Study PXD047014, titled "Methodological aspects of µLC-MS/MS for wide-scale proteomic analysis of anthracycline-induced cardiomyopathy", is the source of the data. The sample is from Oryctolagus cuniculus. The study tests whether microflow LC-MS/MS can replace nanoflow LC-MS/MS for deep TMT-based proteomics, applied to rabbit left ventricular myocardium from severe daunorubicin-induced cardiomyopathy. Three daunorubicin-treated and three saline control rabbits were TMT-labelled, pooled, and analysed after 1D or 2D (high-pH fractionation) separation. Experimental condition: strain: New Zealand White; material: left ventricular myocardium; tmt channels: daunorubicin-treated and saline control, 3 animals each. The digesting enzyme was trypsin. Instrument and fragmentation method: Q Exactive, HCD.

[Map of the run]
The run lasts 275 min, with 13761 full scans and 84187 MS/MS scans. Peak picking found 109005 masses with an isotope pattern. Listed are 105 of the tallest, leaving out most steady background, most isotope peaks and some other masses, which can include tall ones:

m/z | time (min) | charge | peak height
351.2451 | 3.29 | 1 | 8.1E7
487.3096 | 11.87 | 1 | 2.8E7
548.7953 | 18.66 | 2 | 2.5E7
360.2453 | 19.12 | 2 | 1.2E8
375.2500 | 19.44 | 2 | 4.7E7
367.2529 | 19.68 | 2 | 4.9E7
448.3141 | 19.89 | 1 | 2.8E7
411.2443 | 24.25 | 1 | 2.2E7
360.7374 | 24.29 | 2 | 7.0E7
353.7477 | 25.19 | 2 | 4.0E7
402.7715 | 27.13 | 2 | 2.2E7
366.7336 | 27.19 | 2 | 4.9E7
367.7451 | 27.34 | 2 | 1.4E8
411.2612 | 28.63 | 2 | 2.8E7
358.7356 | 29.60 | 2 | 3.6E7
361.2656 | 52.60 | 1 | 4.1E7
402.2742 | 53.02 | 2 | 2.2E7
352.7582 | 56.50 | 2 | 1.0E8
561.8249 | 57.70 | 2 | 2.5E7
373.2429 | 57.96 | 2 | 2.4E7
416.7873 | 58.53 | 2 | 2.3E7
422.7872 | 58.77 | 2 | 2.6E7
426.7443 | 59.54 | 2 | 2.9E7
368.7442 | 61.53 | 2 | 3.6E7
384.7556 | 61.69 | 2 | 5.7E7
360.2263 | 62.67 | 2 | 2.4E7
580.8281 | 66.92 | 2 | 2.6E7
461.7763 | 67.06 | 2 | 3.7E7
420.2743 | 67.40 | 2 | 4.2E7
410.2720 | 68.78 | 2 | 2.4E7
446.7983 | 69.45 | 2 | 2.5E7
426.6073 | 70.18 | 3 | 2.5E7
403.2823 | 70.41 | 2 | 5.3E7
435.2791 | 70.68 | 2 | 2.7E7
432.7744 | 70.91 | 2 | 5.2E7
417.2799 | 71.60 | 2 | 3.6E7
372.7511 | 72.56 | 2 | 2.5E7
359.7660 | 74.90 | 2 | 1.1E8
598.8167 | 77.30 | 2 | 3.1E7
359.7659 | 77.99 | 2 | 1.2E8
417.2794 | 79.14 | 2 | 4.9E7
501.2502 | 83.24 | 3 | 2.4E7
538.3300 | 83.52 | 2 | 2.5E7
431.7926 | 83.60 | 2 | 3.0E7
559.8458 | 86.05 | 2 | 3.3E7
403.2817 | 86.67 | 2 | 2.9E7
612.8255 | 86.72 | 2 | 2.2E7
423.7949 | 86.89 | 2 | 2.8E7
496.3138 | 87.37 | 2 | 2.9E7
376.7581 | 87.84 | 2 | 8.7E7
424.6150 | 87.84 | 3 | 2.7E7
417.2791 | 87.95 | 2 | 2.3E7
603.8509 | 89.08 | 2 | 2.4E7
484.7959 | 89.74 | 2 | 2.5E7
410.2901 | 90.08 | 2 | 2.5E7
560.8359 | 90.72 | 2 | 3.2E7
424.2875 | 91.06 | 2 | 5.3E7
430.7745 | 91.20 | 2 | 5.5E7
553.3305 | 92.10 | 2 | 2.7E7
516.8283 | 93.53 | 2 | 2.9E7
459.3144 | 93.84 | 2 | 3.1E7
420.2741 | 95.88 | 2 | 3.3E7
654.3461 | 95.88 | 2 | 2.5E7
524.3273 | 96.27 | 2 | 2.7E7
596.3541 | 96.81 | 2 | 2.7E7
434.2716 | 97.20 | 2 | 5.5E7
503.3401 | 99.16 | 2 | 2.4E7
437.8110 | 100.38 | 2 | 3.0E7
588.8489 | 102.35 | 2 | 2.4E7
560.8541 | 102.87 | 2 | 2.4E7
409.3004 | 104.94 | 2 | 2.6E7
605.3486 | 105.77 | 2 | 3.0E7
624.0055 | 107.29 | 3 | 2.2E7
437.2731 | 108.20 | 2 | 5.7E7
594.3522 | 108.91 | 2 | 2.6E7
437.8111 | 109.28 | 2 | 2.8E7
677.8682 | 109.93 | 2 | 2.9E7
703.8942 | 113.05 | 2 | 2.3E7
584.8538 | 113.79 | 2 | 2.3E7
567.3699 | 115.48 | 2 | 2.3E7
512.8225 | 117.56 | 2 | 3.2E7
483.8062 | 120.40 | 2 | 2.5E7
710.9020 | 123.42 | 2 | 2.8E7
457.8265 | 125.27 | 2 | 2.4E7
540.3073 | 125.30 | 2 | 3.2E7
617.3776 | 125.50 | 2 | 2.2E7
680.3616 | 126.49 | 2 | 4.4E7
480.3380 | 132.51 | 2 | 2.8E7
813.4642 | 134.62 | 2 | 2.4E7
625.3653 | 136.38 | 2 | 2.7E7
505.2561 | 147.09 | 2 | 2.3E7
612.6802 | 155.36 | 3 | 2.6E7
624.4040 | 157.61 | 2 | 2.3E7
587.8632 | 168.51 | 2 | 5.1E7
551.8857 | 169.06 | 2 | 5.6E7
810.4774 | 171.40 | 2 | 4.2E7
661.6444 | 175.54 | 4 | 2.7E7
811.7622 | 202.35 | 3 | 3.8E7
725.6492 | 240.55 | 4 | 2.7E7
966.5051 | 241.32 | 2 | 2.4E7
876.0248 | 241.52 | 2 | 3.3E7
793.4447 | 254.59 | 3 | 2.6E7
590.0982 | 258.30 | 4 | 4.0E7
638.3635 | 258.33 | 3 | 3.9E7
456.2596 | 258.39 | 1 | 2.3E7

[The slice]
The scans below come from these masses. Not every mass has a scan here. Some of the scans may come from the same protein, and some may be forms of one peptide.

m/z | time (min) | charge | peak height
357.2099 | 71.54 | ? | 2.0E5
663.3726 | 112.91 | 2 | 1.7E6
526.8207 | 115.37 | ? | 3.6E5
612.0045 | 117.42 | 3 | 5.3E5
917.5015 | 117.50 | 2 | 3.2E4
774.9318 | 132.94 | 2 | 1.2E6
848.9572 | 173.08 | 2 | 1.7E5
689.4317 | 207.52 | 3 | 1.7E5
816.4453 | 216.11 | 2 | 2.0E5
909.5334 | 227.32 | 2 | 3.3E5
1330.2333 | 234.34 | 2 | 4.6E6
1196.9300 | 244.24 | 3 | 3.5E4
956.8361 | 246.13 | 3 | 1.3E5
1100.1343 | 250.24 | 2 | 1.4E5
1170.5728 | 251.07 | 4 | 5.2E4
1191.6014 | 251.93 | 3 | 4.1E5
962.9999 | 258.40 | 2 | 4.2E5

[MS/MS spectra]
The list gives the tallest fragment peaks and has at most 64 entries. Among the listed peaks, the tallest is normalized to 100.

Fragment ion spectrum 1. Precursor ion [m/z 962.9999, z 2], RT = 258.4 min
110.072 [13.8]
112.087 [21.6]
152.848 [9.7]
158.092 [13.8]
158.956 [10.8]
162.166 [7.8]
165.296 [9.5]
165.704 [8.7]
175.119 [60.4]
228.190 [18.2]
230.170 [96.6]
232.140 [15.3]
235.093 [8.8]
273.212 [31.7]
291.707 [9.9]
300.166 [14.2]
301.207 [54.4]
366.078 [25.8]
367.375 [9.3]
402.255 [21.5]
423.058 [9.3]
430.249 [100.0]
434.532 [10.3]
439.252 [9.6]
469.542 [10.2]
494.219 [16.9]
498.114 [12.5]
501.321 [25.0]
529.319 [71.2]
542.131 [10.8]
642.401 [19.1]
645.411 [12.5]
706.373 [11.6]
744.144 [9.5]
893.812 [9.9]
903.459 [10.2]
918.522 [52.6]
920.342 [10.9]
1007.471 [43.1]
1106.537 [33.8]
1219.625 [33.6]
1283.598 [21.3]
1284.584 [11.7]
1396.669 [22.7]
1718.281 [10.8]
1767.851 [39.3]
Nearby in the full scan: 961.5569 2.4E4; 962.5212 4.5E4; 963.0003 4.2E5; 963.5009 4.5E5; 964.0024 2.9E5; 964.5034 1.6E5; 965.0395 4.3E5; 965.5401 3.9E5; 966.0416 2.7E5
Ion assignments:
175.119  y1
232.140  y2
494.219  y4
706.373  y6
918.522  y8
1283.598  y11
1396.669  y12
301.207  b1
430.249  b2
529.319  b3
642.401  b4
1007.471  b7
1106.537  b8
1219.625  b9
158.092  y1-NH3
273.212  a1
402.255  a2
501.321  a3
366.078  internal-TC[+45.9877]D
112.087  immonium R-NH3
230.170  intact tag
Proposed sequence: [+229.1629]-AEVITC[+45.9877]DVLLVC[+45.9877]IGR (firm, 99%)

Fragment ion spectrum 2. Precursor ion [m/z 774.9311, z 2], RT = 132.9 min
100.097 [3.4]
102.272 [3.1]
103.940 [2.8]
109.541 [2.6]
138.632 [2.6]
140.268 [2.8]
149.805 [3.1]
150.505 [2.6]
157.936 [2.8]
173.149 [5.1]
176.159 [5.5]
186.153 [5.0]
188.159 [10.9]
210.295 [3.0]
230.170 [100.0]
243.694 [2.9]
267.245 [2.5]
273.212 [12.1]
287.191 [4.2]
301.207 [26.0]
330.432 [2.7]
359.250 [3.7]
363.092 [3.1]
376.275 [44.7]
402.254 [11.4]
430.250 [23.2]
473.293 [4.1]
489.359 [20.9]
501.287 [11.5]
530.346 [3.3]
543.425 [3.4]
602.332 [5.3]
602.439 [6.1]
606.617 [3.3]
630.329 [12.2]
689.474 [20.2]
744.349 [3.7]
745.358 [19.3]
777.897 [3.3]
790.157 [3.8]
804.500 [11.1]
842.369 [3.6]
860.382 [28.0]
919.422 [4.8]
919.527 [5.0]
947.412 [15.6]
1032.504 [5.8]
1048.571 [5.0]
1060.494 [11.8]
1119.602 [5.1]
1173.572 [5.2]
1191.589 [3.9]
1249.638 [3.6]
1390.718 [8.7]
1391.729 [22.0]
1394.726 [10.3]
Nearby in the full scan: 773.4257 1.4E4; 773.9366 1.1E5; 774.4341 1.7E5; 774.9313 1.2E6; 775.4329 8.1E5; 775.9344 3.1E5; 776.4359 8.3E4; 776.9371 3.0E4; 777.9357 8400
Ion assignments:
376.275  y1
489.359  y2
602.439  y3
689.474  y4
804.500  y5
919.527  y6
1048.571  y7
1119.602  y8
301.207  b1
430.250  b2
501.287  b3
630.329  b4
745.358  b5
860.382  b6
947.412  b7
1060.494  b8
1173.572  b9
359.250  y1-NH3
842.369  b6-H2O
273.212  a1
402.254  a2
473.293  a3
602.332  a4
919.422  a7
1032.504  a8
230.170  intact tag
Proposed sequence: [+229.1629]-AEAEDDSILK[+229.1629] (firm, 99%)

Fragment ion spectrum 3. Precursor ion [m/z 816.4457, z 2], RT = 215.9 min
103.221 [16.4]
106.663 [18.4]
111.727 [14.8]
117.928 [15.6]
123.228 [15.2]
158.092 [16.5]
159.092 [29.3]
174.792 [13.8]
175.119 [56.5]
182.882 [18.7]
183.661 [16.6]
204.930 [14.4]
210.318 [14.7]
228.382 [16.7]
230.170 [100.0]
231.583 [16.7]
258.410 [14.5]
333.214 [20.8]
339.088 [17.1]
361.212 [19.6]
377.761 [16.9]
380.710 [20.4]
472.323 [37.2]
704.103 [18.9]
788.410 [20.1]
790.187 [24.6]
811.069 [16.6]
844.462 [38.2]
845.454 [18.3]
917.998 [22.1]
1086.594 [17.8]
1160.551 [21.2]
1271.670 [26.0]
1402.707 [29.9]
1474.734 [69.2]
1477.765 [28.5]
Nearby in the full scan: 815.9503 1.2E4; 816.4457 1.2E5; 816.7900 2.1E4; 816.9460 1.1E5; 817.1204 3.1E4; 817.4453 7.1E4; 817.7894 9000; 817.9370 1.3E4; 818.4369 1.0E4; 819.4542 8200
Ion assignments:
175.119  y1
472.323  y4
844.462  y7
1086.594  y9
1271.670  y11
361.212  b1
788.410  b5
845.454  b6
1160.551  b8
158.092  y1-NH3
333.214  a1
159.092  immonium W
230.170  intact tag
Proposed sequence: [+229.1629]-MGQLEGWELLAR (firm, 99%)

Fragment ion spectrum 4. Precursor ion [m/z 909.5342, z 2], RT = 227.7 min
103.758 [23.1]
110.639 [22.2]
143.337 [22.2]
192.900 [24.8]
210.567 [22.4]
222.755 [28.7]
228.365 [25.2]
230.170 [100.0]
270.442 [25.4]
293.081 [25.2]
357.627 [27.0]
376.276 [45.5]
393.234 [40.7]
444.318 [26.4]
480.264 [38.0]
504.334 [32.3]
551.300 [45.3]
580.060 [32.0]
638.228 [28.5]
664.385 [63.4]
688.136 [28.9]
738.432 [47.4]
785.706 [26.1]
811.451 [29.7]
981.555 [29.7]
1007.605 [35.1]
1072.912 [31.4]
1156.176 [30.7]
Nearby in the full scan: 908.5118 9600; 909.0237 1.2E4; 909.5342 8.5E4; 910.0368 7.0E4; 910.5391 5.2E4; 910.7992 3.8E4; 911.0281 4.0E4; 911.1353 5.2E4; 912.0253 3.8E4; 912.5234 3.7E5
Ion assignments:
376.276  y1
504.334  y3
738.432  y5
1007.605  y8
393.234  b1
480.264  b2
551.300  b3
664.385  b4
811.451  b5
981.555  b7
230.170  intact tag
Proposed sequence: [+229.1629]-YSALFLGVAYGAK[+229.1629] (firm, 99%)

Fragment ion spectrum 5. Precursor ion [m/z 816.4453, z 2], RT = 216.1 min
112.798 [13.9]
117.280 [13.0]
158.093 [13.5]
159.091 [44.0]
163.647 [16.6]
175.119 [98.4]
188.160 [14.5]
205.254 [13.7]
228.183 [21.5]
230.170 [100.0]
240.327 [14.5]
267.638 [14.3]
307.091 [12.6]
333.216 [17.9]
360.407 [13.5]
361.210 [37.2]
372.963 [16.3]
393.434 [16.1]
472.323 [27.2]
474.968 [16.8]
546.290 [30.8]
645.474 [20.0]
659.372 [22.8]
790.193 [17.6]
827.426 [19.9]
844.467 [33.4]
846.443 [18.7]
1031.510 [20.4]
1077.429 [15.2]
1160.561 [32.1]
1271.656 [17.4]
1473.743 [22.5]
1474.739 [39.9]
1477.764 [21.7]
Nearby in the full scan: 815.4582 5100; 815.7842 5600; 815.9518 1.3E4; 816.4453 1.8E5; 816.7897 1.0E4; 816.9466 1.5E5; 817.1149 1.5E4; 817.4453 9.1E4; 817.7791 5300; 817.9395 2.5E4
The same precursor as scan 3 and at about the same time. Shared peaks include that scan's b1, b8, y1, y4 and y7.
Ion assignments:
175.119  y1
472.323  y4
844.467  y7
361.210  b1
546.290  b3
659.372  b4
1031.510  b7
1160.561  b8
158.093  y1-NH3
827.426  b6-H2O
333.216  a1
159.091  immonium W
230.170  intact tag
Proposed sequence: [+229.1629]-MGQLEGWELLAR (firm, 99%)

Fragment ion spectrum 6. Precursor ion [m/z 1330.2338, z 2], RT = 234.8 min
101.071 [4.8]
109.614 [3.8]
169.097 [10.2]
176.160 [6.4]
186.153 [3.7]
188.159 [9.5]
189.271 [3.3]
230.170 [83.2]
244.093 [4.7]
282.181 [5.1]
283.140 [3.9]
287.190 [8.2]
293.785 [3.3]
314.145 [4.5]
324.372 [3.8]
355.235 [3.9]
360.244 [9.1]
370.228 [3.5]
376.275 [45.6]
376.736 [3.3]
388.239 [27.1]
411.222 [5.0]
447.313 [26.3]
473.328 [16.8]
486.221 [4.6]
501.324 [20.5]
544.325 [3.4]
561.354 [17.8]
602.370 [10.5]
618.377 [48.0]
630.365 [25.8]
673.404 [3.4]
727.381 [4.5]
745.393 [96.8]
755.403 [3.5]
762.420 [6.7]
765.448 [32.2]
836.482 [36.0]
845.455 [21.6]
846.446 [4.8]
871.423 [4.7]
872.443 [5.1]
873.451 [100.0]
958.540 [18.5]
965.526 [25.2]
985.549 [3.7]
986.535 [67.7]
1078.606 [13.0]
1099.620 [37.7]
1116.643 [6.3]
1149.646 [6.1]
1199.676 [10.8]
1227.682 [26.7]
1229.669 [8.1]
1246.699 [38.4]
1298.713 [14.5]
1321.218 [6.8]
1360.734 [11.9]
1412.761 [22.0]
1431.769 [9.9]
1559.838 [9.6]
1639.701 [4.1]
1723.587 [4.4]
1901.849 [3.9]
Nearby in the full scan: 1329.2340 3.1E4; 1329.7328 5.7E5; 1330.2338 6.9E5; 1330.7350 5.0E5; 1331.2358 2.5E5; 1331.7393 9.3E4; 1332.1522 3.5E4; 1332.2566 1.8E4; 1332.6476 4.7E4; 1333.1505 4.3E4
Ion assignments:
376.275  y1
447.313  y2
561.354  y3
618.377  y4
765.448  y5
836.482  y6
965.526  y7
1078.606  y8
1149.646  y9
1246.699  y10
1360.734  y11
1431.769  y12
1559.838  y13
287.190  b1
388.239  b2
501.324  b3
630.365  b4
745.393  b5
873.451  b6
986.535  b7
1099.620  b8
1227.682  b9
1298.713  b10
1412.761  b11
544.325  y3-NH3
1229.669  y10-NH3
370.228  b2-H2O
727.381  b5-H2O
360.244  a2
473.328  a3
602.370  a4
845.455  a6
958.540  a7
1199.676  a9
1321.218  parent-NH3++
169.097  internal-PA
244.093  internal-DQ
282.181  internal-PAL
283.140  internal-ANP
314.145  internal-QAN
355.235  internal-QII
411.222  internal-PALE
486.221  internal-LEDQ
101.071  immonium Q
230.170  intact tag
Proposed sequence: [+229.1629]-GTLEDQIIQANPALEAFGNAK[+229.1629] as its M+1 isotope (good, 90%)

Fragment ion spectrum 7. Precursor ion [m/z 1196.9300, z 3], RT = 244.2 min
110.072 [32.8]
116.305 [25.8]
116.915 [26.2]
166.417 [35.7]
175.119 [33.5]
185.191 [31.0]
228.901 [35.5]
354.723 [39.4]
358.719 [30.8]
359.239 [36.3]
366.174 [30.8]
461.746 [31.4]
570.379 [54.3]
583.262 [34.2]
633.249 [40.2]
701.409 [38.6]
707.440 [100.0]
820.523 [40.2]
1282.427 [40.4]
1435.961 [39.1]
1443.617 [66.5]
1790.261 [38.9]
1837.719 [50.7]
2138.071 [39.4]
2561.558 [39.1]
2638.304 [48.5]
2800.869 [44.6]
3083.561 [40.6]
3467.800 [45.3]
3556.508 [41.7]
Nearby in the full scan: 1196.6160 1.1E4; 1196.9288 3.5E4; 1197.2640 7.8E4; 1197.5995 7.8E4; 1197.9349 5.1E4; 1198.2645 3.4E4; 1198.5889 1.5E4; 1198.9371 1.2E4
Ion assignments:
175.119  y1
359.239  y3
1443.617  y13
570.379  b4
707.440  b5
820.523  b6
701.409  b13++
110.072  immonium H
Proposed sequence: [+229.1629]-VLGAHILGPGAGEM[+15.9949]VNEAALALEYGASC[+45.9877]EDIAR (tentative, 60%); another sequence or form (tentative, 40%)

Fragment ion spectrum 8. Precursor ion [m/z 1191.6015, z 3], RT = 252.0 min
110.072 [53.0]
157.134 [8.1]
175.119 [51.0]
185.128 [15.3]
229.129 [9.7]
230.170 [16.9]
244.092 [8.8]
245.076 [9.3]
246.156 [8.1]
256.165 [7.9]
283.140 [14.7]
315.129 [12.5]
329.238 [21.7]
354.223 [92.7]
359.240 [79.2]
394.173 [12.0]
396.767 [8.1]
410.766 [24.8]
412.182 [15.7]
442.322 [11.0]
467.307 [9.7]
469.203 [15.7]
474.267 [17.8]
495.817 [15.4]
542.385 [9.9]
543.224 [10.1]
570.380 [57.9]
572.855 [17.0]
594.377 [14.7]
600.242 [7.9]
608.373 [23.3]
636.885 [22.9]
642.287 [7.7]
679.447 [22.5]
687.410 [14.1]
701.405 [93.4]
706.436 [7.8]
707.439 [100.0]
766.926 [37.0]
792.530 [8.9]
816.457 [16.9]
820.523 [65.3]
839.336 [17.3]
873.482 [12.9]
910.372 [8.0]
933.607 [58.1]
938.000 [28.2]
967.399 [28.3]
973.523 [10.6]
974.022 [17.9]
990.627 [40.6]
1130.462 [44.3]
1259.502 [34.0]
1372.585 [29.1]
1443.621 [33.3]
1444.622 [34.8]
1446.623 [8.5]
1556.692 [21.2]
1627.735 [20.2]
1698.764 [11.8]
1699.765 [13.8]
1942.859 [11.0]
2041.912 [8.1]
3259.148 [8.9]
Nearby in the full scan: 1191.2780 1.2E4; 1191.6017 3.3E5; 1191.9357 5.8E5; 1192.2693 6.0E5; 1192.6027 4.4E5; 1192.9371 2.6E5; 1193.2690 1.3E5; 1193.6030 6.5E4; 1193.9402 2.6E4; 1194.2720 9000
Ion assignments:
175.119  y1
246.156  y2
359.240  y3
474.267  y4
839.336  y7
910.372  y8
967.399  y9
1130.462  y10
1259.502  y11
1372.585  y12
1443.621  y13
1627.735  y15
329.238  b1
442.322  b2
570.380  b4
707.439  b5
354.223  b5++
820.523  b6
410.766  b6++
933.607  b7
467.307  b7++
990.627  b8
495.817  b8++
572.855  b10++
608.373  b11++
636.885  b12++
701.405  b13++
766.926  b14++
816.457  b15++
873.482  b16++
938.000  b17++
973.523  b18++
229.129  y2-NH3
542.385  a4
679.447  a5
792.530  a6
157.134  internal-AL-CO
185.128  internal-AL
244.092  internal-NE
245.076  internal-ED
256.165  internal-AAL
283.140  internal-GPGA
315.129  internal-NEA
412.182  internal-PGAGE
543.224  internal-PGAGEM
110.072  immonium H
230.170  intact tag
974.022  b18++ iso1
1444.622  y13 iso1
Proposed sequence: [+229.1629]-VLGAHILGPGAGEMVNEAALALEYGASC[+45.9877]EDIAR (firm, 99%)

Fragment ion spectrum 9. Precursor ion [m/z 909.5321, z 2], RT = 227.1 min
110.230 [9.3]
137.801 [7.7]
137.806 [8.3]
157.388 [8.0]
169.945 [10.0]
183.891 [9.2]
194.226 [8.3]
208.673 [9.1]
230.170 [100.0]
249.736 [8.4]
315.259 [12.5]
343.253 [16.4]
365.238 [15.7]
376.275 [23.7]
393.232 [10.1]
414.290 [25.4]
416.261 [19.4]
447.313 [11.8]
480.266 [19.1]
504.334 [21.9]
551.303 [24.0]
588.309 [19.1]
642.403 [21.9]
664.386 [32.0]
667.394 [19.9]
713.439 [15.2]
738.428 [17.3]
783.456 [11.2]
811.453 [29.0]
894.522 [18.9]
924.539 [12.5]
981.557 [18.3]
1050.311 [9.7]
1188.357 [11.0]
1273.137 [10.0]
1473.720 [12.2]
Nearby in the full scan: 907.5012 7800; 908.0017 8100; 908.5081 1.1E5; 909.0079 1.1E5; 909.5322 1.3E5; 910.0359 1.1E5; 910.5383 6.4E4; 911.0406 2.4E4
Same precursor as scan 4. Recurring here: scan 4's b2, b3, b4, b5, b7, y1, y3 and y5.
Ion assignments:
376.275  y1
447.313  y2
504.334  y3
667.394  y4
738.428  y5
894.522  y7
393.232  b1
480.266  b2
551.303  b3
664.386  b4
811.453  b5
924.539  b6
981.557  b7
365.238  a1
783.456  a5
230.170  intact tag
Proposed sequence: [+229.1629]-YSALFLGVAYGAK[+229.1629] (firm, 99%)

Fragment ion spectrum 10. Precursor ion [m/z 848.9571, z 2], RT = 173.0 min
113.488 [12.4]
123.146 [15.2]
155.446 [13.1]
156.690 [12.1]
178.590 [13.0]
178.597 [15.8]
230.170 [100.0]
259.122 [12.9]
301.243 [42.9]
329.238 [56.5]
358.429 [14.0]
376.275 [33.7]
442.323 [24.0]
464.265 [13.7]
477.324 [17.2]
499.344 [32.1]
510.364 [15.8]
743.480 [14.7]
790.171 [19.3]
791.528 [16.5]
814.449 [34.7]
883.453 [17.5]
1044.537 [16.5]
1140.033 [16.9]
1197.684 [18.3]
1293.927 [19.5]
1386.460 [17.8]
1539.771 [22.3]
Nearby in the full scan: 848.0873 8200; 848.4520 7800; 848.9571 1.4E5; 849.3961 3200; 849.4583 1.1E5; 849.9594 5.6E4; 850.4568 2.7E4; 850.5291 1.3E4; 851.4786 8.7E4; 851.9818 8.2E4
Ion assignments: no ion series assigned
Proposed sequence: no reliable match

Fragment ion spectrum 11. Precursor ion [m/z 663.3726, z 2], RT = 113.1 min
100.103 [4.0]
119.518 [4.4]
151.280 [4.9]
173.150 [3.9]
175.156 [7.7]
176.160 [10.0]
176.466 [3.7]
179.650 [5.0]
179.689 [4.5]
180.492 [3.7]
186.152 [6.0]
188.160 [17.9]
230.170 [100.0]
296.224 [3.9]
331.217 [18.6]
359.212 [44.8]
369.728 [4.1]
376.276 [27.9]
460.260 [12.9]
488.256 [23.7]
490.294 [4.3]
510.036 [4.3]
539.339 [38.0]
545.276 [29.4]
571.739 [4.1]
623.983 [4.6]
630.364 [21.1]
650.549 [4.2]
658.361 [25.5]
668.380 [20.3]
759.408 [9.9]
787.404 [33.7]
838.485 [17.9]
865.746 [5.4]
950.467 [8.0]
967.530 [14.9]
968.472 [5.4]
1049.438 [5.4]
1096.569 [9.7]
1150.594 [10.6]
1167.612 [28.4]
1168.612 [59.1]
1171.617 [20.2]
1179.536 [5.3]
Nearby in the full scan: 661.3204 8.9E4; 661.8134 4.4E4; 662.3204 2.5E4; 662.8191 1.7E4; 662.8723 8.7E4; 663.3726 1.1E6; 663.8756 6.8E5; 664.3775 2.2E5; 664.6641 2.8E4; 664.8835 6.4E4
Ion assignments:
376.276  y1
539.339  y2
668.380  y3
838.485  y5
967.530  y6
359.212  b1
488.256  b2
545.276  b3
658.361  b4
787.404  b5
950.467  b6
331.217  a1
460.260  a2
630.364  a4
759.408  a5
230.170  intact tag
Proposed sequence: [+229.1629]-EEGIEYK[+229.1629] (firm, 99%)

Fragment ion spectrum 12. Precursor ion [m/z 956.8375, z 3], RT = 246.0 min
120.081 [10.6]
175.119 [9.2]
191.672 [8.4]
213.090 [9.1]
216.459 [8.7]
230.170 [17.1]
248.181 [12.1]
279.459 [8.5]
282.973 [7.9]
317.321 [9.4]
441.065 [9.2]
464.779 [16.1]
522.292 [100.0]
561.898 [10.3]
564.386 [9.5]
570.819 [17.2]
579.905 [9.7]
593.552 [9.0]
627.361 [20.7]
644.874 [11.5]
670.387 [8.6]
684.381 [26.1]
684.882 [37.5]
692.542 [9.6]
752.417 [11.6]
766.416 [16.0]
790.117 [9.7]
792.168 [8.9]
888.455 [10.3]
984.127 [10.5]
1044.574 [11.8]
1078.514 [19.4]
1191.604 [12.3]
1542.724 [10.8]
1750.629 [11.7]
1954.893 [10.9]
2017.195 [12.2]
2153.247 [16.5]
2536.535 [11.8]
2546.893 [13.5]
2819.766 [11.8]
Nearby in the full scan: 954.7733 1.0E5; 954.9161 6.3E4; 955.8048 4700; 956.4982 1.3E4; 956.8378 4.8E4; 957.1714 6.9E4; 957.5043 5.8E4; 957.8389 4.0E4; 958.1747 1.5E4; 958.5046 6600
Ion assignments:
175.119  y1
1078.514  y12
1191.604  y13
464.779  b4++
522.292  b5++
570.819  b6++
627.361  b7++
684.381  b8++
670.387  y7-NH3
120.081  immonium F
230.170  intact tag
684.882  b8++ iso1
Proposed sequence: [+229.1629]-EK[+229.1629]PDDPLNYFIGGC[+45.9877]AGGLTLGAR (good, 90%)

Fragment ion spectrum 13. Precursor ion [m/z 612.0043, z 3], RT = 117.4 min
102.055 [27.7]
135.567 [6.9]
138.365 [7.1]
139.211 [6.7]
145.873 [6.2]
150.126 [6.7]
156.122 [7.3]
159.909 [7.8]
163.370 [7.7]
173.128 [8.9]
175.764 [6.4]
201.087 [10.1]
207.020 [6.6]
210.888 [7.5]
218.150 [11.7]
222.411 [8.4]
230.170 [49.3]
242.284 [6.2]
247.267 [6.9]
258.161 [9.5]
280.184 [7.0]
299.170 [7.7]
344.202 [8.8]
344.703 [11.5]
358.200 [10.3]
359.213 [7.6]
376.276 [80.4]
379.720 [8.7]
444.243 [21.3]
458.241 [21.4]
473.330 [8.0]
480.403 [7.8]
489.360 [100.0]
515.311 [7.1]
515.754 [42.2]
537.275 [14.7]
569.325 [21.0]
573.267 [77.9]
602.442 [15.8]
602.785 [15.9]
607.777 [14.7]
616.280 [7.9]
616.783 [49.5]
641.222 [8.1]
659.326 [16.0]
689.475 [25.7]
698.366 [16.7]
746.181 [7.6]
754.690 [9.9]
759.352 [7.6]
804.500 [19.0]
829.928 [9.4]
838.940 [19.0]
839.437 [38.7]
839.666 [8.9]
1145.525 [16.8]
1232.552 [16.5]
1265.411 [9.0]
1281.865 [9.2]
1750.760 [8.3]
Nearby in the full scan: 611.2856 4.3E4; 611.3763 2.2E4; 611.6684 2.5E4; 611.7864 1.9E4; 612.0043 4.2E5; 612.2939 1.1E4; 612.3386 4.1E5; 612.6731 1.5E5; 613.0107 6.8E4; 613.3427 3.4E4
Against scan 2, the neutral mass is about 285.14 Da heavier. Recurring here: scan 2's y1, y2, y3, y4 and y5. Moved by the same mass: that scan's b6 to 1145.525 (b8 here), b7 to 1232.552 (b9 here).
Ion assignments:
376.276  y1
489.360  y2
602.442  y3
689.475  y4
804.500  y5
359.213  b1
515.311  b2
258.161  b2++
358.200  b4++
458.241  b6++
515.754  b7++
1145.525  b8
573.267  b8++
1232.552  b9
616.783  b9++
569.325  b3-NH3
698.366  b4-NH3
607.777  b9-H2O++
201.087  internal-AE
102.055  immonium E
230.170  intact tag
Proposed sequence: [+229.1629]-ERAEAEDDSILK[+229.1629] (firm, 99%)

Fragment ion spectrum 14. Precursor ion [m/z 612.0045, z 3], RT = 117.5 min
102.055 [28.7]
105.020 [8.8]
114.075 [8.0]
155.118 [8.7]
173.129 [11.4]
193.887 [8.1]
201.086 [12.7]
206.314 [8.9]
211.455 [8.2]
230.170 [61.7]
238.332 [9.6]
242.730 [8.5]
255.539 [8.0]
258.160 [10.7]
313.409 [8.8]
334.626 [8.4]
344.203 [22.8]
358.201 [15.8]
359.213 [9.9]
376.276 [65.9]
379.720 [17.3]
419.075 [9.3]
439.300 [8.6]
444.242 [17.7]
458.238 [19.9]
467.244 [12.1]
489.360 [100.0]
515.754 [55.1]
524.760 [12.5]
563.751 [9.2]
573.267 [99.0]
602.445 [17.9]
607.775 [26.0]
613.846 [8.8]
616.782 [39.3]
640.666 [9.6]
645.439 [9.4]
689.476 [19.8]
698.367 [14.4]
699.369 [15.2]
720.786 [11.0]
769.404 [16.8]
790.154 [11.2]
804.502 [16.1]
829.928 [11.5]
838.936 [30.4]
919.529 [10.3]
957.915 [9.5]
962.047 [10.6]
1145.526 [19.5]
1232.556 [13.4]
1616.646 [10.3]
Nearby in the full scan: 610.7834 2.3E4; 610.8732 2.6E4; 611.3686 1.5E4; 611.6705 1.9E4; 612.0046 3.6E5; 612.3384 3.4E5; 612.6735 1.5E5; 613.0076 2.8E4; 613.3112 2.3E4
Same precursor as scan 13 and at about the same time. Recurring here: that scan's b8++, b9, b9++, y1, y2, y3, y4 and y5.
Ion assignments:
376.276  y1
489.360  y2
602.445  y3
689.476  y4
804.502  y5
919.529  y6
359.213  b1
258.160  b2++
358.201  b4++
458.238  b6++
515.754  b7++
1145.526  b8
573.267  b8++
1232.556  b9
616.782  b9++
698.367  b4-NH3
769.404  b5-NH3
607.775  b9-H2O++
201.086  internal-AE
102.055  immonium E
230.170  intact tag
Proposed sequence: [+229.1629]-ERAEAEDDSILK[+229.1629] (firm, 99%)

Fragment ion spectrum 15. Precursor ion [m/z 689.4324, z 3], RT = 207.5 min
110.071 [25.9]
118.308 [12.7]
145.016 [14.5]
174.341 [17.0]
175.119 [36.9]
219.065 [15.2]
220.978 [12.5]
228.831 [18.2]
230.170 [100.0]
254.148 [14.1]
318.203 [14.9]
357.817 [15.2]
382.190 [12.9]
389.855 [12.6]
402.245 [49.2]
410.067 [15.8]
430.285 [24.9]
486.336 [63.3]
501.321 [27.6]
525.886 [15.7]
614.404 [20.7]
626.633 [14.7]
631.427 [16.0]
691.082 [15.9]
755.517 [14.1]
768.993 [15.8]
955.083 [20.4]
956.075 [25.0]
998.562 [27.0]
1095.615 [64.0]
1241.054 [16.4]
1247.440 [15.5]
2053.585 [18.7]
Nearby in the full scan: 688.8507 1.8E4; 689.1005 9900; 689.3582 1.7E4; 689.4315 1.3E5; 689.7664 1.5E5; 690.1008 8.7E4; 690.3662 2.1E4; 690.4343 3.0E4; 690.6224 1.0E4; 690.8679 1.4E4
Ion assignments:
175.119  y1
402.245  y4
998.562  y10
1095.615  y11
430.285  b2
501.321  b3
614.404  b4
486.336  b5++
230.170  intact tag
Proposed sequence: [+229.1629]-SLALK[+229.1629]PPGSILEGVAR (good, 90%)

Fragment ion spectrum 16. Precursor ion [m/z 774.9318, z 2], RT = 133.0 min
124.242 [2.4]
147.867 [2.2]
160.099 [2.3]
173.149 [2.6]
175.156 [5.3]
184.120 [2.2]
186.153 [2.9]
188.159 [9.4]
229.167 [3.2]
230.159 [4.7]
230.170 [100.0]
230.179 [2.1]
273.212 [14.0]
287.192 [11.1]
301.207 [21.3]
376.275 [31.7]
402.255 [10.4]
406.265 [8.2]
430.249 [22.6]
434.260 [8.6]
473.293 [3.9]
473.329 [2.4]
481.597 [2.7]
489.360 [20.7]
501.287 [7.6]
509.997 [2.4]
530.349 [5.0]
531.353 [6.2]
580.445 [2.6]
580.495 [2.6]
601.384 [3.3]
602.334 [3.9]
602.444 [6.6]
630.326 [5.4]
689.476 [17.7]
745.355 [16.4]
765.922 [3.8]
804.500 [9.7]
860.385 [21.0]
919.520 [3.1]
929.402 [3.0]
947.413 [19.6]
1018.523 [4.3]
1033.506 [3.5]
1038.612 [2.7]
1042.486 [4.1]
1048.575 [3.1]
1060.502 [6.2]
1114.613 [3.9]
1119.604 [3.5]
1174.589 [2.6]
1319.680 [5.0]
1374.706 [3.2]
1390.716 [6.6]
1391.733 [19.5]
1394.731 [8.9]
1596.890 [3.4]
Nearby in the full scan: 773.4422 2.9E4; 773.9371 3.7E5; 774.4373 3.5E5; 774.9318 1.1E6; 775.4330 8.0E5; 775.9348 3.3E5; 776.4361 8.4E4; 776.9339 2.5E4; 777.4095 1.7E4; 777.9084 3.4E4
Same precursor as scan 2 and at about the same time. The peaks in common include scan 2's y1, y2, y3, y4, y5, y6, y7 and y8.
Ion assignments:
376.275  y1
489.360  y2
602.444  y3
689.476  y4
804.500  y5
919.520  y6
1048.575  y7
1119.604  y8
301.207  b1
430.249  b2
501.287  b3
630.326  b4
745.355  b5
860.385  b6
947.413  b7
1060.502  b8
929.402  b7-H2O
1042.486  b8-H2O
273.212  a1
402.255  a2
473.293  a3
602.334  a4
765.922  parent-H2O++
230.170  intact tag
Proposed sequence: [+229.1629]-AEAEDDSILK[+229.1629] (firm, 99%)

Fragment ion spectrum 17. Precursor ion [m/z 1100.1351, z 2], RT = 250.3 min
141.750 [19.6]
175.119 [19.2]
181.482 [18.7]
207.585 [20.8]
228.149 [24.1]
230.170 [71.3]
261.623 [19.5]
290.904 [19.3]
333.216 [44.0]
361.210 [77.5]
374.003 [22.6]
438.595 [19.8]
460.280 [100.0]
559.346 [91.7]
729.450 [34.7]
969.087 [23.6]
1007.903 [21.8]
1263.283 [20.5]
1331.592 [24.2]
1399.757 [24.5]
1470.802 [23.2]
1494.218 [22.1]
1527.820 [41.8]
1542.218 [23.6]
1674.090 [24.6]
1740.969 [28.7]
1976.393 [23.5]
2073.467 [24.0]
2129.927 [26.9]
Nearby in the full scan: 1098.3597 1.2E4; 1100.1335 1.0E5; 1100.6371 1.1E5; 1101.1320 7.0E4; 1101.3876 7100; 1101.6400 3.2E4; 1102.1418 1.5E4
Ion assignments:
175.119  y1
1399.757  y13
1470.802  y14
1527.820  y15
361.210  b1
460.280  b2
559.346  b3
729.450  b5
333.216  a1
230.170  intact tag
Proposed sequence: [+229.1629]-MVVIGAGVIGVELGSVWQR (good, 90%)

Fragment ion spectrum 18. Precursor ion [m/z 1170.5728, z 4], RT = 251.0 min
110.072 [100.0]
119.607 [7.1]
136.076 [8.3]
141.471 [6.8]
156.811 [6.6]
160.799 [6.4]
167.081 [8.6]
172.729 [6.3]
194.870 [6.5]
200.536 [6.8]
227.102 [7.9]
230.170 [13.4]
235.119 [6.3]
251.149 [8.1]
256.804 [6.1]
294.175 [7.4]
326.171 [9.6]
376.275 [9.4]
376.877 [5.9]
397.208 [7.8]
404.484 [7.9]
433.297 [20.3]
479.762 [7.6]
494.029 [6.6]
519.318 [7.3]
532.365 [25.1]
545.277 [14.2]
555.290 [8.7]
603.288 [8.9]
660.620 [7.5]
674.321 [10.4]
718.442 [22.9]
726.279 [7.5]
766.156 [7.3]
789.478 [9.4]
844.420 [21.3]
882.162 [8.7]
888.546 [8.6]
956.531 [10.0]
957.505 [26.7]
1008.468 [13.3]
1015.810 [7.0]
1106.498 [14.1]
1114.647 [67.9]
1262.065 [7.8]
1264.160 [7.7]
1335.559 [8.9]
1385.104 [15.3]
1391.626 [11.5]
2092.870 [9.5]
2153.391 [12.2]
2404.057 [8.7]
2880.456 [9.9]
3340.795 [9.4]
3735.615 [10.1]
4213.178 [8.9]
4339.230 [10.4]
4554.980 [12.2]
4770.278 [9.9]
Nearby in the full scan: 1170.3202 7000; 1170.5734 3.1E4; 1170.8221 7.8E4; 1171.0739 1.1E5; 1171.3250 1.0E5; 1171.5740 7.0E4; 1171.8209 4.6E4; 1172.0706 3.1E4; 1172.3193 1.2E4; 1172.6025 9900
Ion assignments:
376.275  y1
433.297  y2
532.365  y3
718.442  y4
789.478  y5
888.546  y6
1114.647  y8
956.531  y15++
545.277  b3
674.321  b4
844.420  b6
957.505  b7
1106.498  b8
1391.626  b11
227.102  internal-PE
235.119  internal-HP
251.149  internal-HI
326.171  internal-PEV
397.208  internal-PEVA
110.072  immonium H
136.076  immonium Y
230.170  intact tag
Proposed sequence: [+229.1629]-AEDEGILC[+45.9877]VEGMAGGAVHIDYNC[+45.9877]VPSVIYTHPEVAWVGK[+229.1629] (good, 90%)

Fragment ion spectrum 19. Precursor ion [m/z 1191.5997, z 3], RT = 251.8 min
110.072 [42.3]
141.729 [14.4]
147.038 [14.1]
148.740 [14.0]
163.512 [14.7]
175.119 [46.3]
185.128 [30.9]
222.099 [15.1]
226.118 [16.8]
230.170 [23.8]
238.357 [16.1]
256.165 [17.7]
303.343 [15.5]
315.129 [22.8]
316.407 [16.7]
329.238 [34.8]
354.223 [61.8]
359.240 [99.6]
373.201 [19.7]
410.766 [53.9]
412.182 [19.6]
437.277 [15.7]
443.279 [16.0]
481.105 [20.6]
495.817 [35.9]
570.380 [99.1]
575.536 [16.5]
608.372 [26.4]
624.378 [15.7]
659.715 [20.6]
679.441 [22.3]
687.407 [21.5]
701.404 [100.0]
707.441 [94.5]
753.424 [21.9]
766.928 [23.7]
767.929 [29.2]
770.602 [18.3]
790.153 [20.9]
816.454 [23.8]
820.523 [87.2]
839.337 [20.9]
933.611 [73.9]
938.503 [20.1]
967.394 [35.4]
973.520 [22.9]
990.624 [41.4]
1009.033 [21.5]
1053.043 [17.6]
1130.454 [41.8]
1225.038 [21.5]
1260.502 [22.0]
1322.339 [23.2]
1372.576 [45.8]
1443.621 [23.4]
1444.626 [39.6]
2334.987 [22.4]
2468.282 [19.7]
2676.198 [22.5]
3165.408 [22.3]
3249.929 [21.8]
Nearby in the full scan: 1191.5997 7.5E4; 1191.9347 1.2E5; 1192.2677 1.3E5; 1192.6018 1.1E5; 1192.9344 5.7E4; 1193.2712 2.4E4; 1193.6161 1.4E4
Same precursor as scan 8 and at about the same time. Shared peaks include that scan's b18++, y1, y3, y7, y9, y10, y12 and y13.
Ion assignments:
175.119  y1
359.240  y3
839.337  y7
967.394  y9
1130.454  y10
1372.576  y12
1443.621  y13
329.238  b1
570.380  b4
707.441  b5
354.223  b5++
820.523  b6
410.766  b6++
933.611  b7
990.624  b8
495.817  b8++
608.372  b11++
701.404  b13++
766.928  b14++
816.454  b15++
973.520  b18++
1009.033  b19++
679.441  a5
185.128  internal-AL
226.118  internal-PGA
256.165  internal-AAL
315.129  internal-NEA
412.182  internal-PGAGE
481.105  internal-SC[+45.9877]ED
110.072  immonium H
230.170  intact tag
1444.626  y13 iso1
Proposed sequence: [+229.1629]-VLGAHILGPGAGEMVNEAALALEYGASC[+45.9877]EDIAR (firm, 99%)

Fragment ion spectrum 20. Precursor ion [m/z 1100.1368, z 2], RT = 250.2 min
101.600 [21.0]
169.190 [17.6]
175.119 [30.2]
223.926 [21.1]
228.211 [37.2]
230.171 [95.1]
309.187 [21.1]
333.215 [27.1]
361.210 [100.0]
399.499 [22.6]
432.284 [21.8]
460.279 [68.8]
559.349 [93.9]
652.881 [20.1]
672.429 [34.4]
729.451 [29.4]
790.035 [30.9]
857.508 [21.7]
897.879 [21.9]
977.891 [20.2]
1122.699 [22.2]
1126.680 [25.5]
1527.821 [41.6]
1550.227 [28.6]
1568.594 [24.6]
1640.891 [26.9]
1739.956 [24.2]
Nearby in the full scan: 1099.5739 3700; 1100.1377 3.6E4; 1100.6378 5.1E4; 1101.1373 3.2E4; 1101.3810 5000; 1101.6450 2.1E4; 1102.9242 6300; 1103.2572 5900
Same precursor as scan 17 and at about the same time. Recurring here: that scan's b1, b2, b3, b5, y1 and y15.
Ion assignments:
175.119  y1
1527.821  y15
1640.891  y16
1739.956  y17
361.210  b1
460.279  b2
559.349  b3
672.429  b4
729.451  b5
857.508  b7
1126.680  b10
333.215  a1
432.284  a2
230.171  intact tag
Proposed sequence: [+229.1629]-MVVIGAGVIGVELGSVWQR (good, 90%)

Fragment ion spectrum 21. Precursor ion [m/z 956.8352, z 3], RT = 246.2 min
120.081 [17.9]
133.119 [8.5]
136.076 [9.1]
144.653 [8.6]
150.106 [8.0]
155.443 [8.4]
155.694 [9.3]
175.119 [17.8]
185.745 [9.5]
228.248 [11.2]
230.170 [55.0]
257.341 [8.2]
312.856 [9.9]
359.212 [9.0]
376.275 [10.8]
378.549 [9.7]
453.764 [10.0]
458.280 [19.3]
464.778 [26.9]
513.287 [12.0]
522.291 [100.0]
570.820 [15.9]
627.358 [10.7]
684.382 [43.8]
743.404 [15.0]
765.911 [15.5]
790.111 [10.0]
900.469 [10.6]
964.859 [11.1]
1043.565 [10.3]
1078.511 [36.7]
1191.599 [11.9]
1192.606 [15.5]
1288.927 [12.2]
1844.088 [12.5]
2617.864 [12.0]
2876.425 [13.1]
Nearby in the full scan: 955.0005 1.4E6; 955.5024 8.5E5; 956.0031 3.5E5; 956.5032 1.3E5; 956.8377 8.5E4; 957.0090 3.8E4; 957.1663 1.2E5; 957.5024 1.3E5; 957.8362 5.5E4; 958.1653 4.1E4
The same precursor as scan 12 and at about the same time. The peaks in common include scan 12's b4++, b5++, b6++, b7++, b8++, y1, y12 and y13.
Ion assignments:
175.119  y1
1078.511  y12
1191.599  y13
359.212  b1
464.778  b4++
1043.565  b5
522.291  b5++
570.820  b6++
627.358  b7++
684.382  b8++
765.911  b9++
513.287  b5-H2O++
120.081  immonium F
136.076  immonium Y
230.170  intact tag
1192.606  y13 iso1
Proposed sequence: [+229.1629]-EK[+229.1629]PDDPLNYFIGGC[+45.9877]AGGLTLGAR (good, 90%)

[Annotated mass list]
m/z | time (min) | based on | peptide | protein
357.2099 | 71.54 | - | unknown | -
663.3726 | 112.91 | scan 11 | [+229.1629]-EEGIEYK[+229.1629] | Dihydrolipoyl dehydrogenase (G1T7V5)
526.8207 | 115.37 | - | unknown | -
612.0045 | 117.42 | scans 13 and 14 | [+229.1629]-ERAEAEDDSILK[+229.1629] | ATP synthase F(0) complex subunit e, mitochondrial (G1U6B4)
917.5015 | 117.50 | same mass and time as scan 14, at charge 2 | [+229.1629]-ERAEAEDDSILK[+229.1629] | ATP synthase F(0) complex subunit e, mitochondrial (G1U6B4)
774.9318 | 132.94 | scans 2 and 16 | [+229.1629]-AEAEDDSILK[+229.1629] | ATP synthase F(0) complex subunit e, mitochondrial (G1U6B4)
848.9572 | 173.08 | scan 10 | unknown | -
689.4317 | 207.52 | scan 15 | [+229.1629]-SLALK[+229.1629]PPGSILEGVAR | NDUFA11
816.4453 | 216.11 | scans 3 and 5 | [+229.1629]-MGQLEGWELLAR | NDUFA11
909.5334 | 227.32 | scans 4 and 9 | [+229.1629]-YSALFLGVAYGAK[+229.1629] | ATP synthase F(0) complex subunit e, mitochondrial (G1U6B4)
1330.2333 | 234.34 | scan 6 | [+229.1629]-GTLEDQIIQANPALEAFGNAK[+229.1629] as its M+1 isotope | MYH7
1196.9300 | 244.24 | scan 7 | [+229.1629]-VLGAHILGPGAGEM[+15.9949]VNEAALALEYGASC[+45.9877]EDIAR (uncertain) | Dihydrolipoyl dehydrogenase (G1T7V5), if the peptide is right
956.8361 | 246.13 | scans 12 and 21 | [+229.1629]-EK[+229.1629]PDDPLNYFIGGC[+45.9877]AGGLTLGAR | NDUFA11
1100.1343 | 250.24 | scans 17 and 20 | [+229.1629]-MVVIGAGVIGVELGSVWQR | Dihydrolipoyl dehydrogenase (G1T7V5)
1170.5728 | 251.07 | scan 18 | [+229.1629]-AEDEGILC[+45.9877]VEGMAGGAVHIDYNC[+45.9877]VPSVIYTHPEVAWVGK[+229.1629] | Dihydrolipoyl dehydrogenase (G1T7V5)
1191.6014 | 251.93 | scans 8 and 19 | [+229.1629]-VLGAHILGPGAGEMVNEAALALEYGASC[+45.9877]EDIAR | Dihydrolipoyl dehydrogenase (G1T7V5)
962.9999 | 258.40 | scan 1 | [+229.1629]-AEVITC[+45.9877]DVLLVC[+45.9877]IGR | Dihydrolipoyl dehydrogenase (G1T7V5)

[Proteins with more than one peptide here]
- Scans 1, 8, 11, 17, 18, 19 and 20: 5 peptides of Dihydrolipoyl dehydrogenase (G1T7V5). These scans cover residues 203-221, 288-302, 353-391, 398-404 and 437-469 of its 496 residues. Scan 7 may belong here too.
- Scans 2, 4, 9, 13, 14 and 16: 3 peptides of ATP synthase F(0) complex subunit e, mitochondrial (LOC108178113, G1U6B4). These scans cover residues 16-28 and 60-71 of its 71 residues.
- Scans 3, 5, 12, 15 and 21: 3 peptides of NADH dehydrogenase [ubiquinone] 1 alpha subcomplex subunit 11 (NDUFA11, G1U3P6). These scans cover residues 51-66, 93-115 and 138-149 of its 152 residues.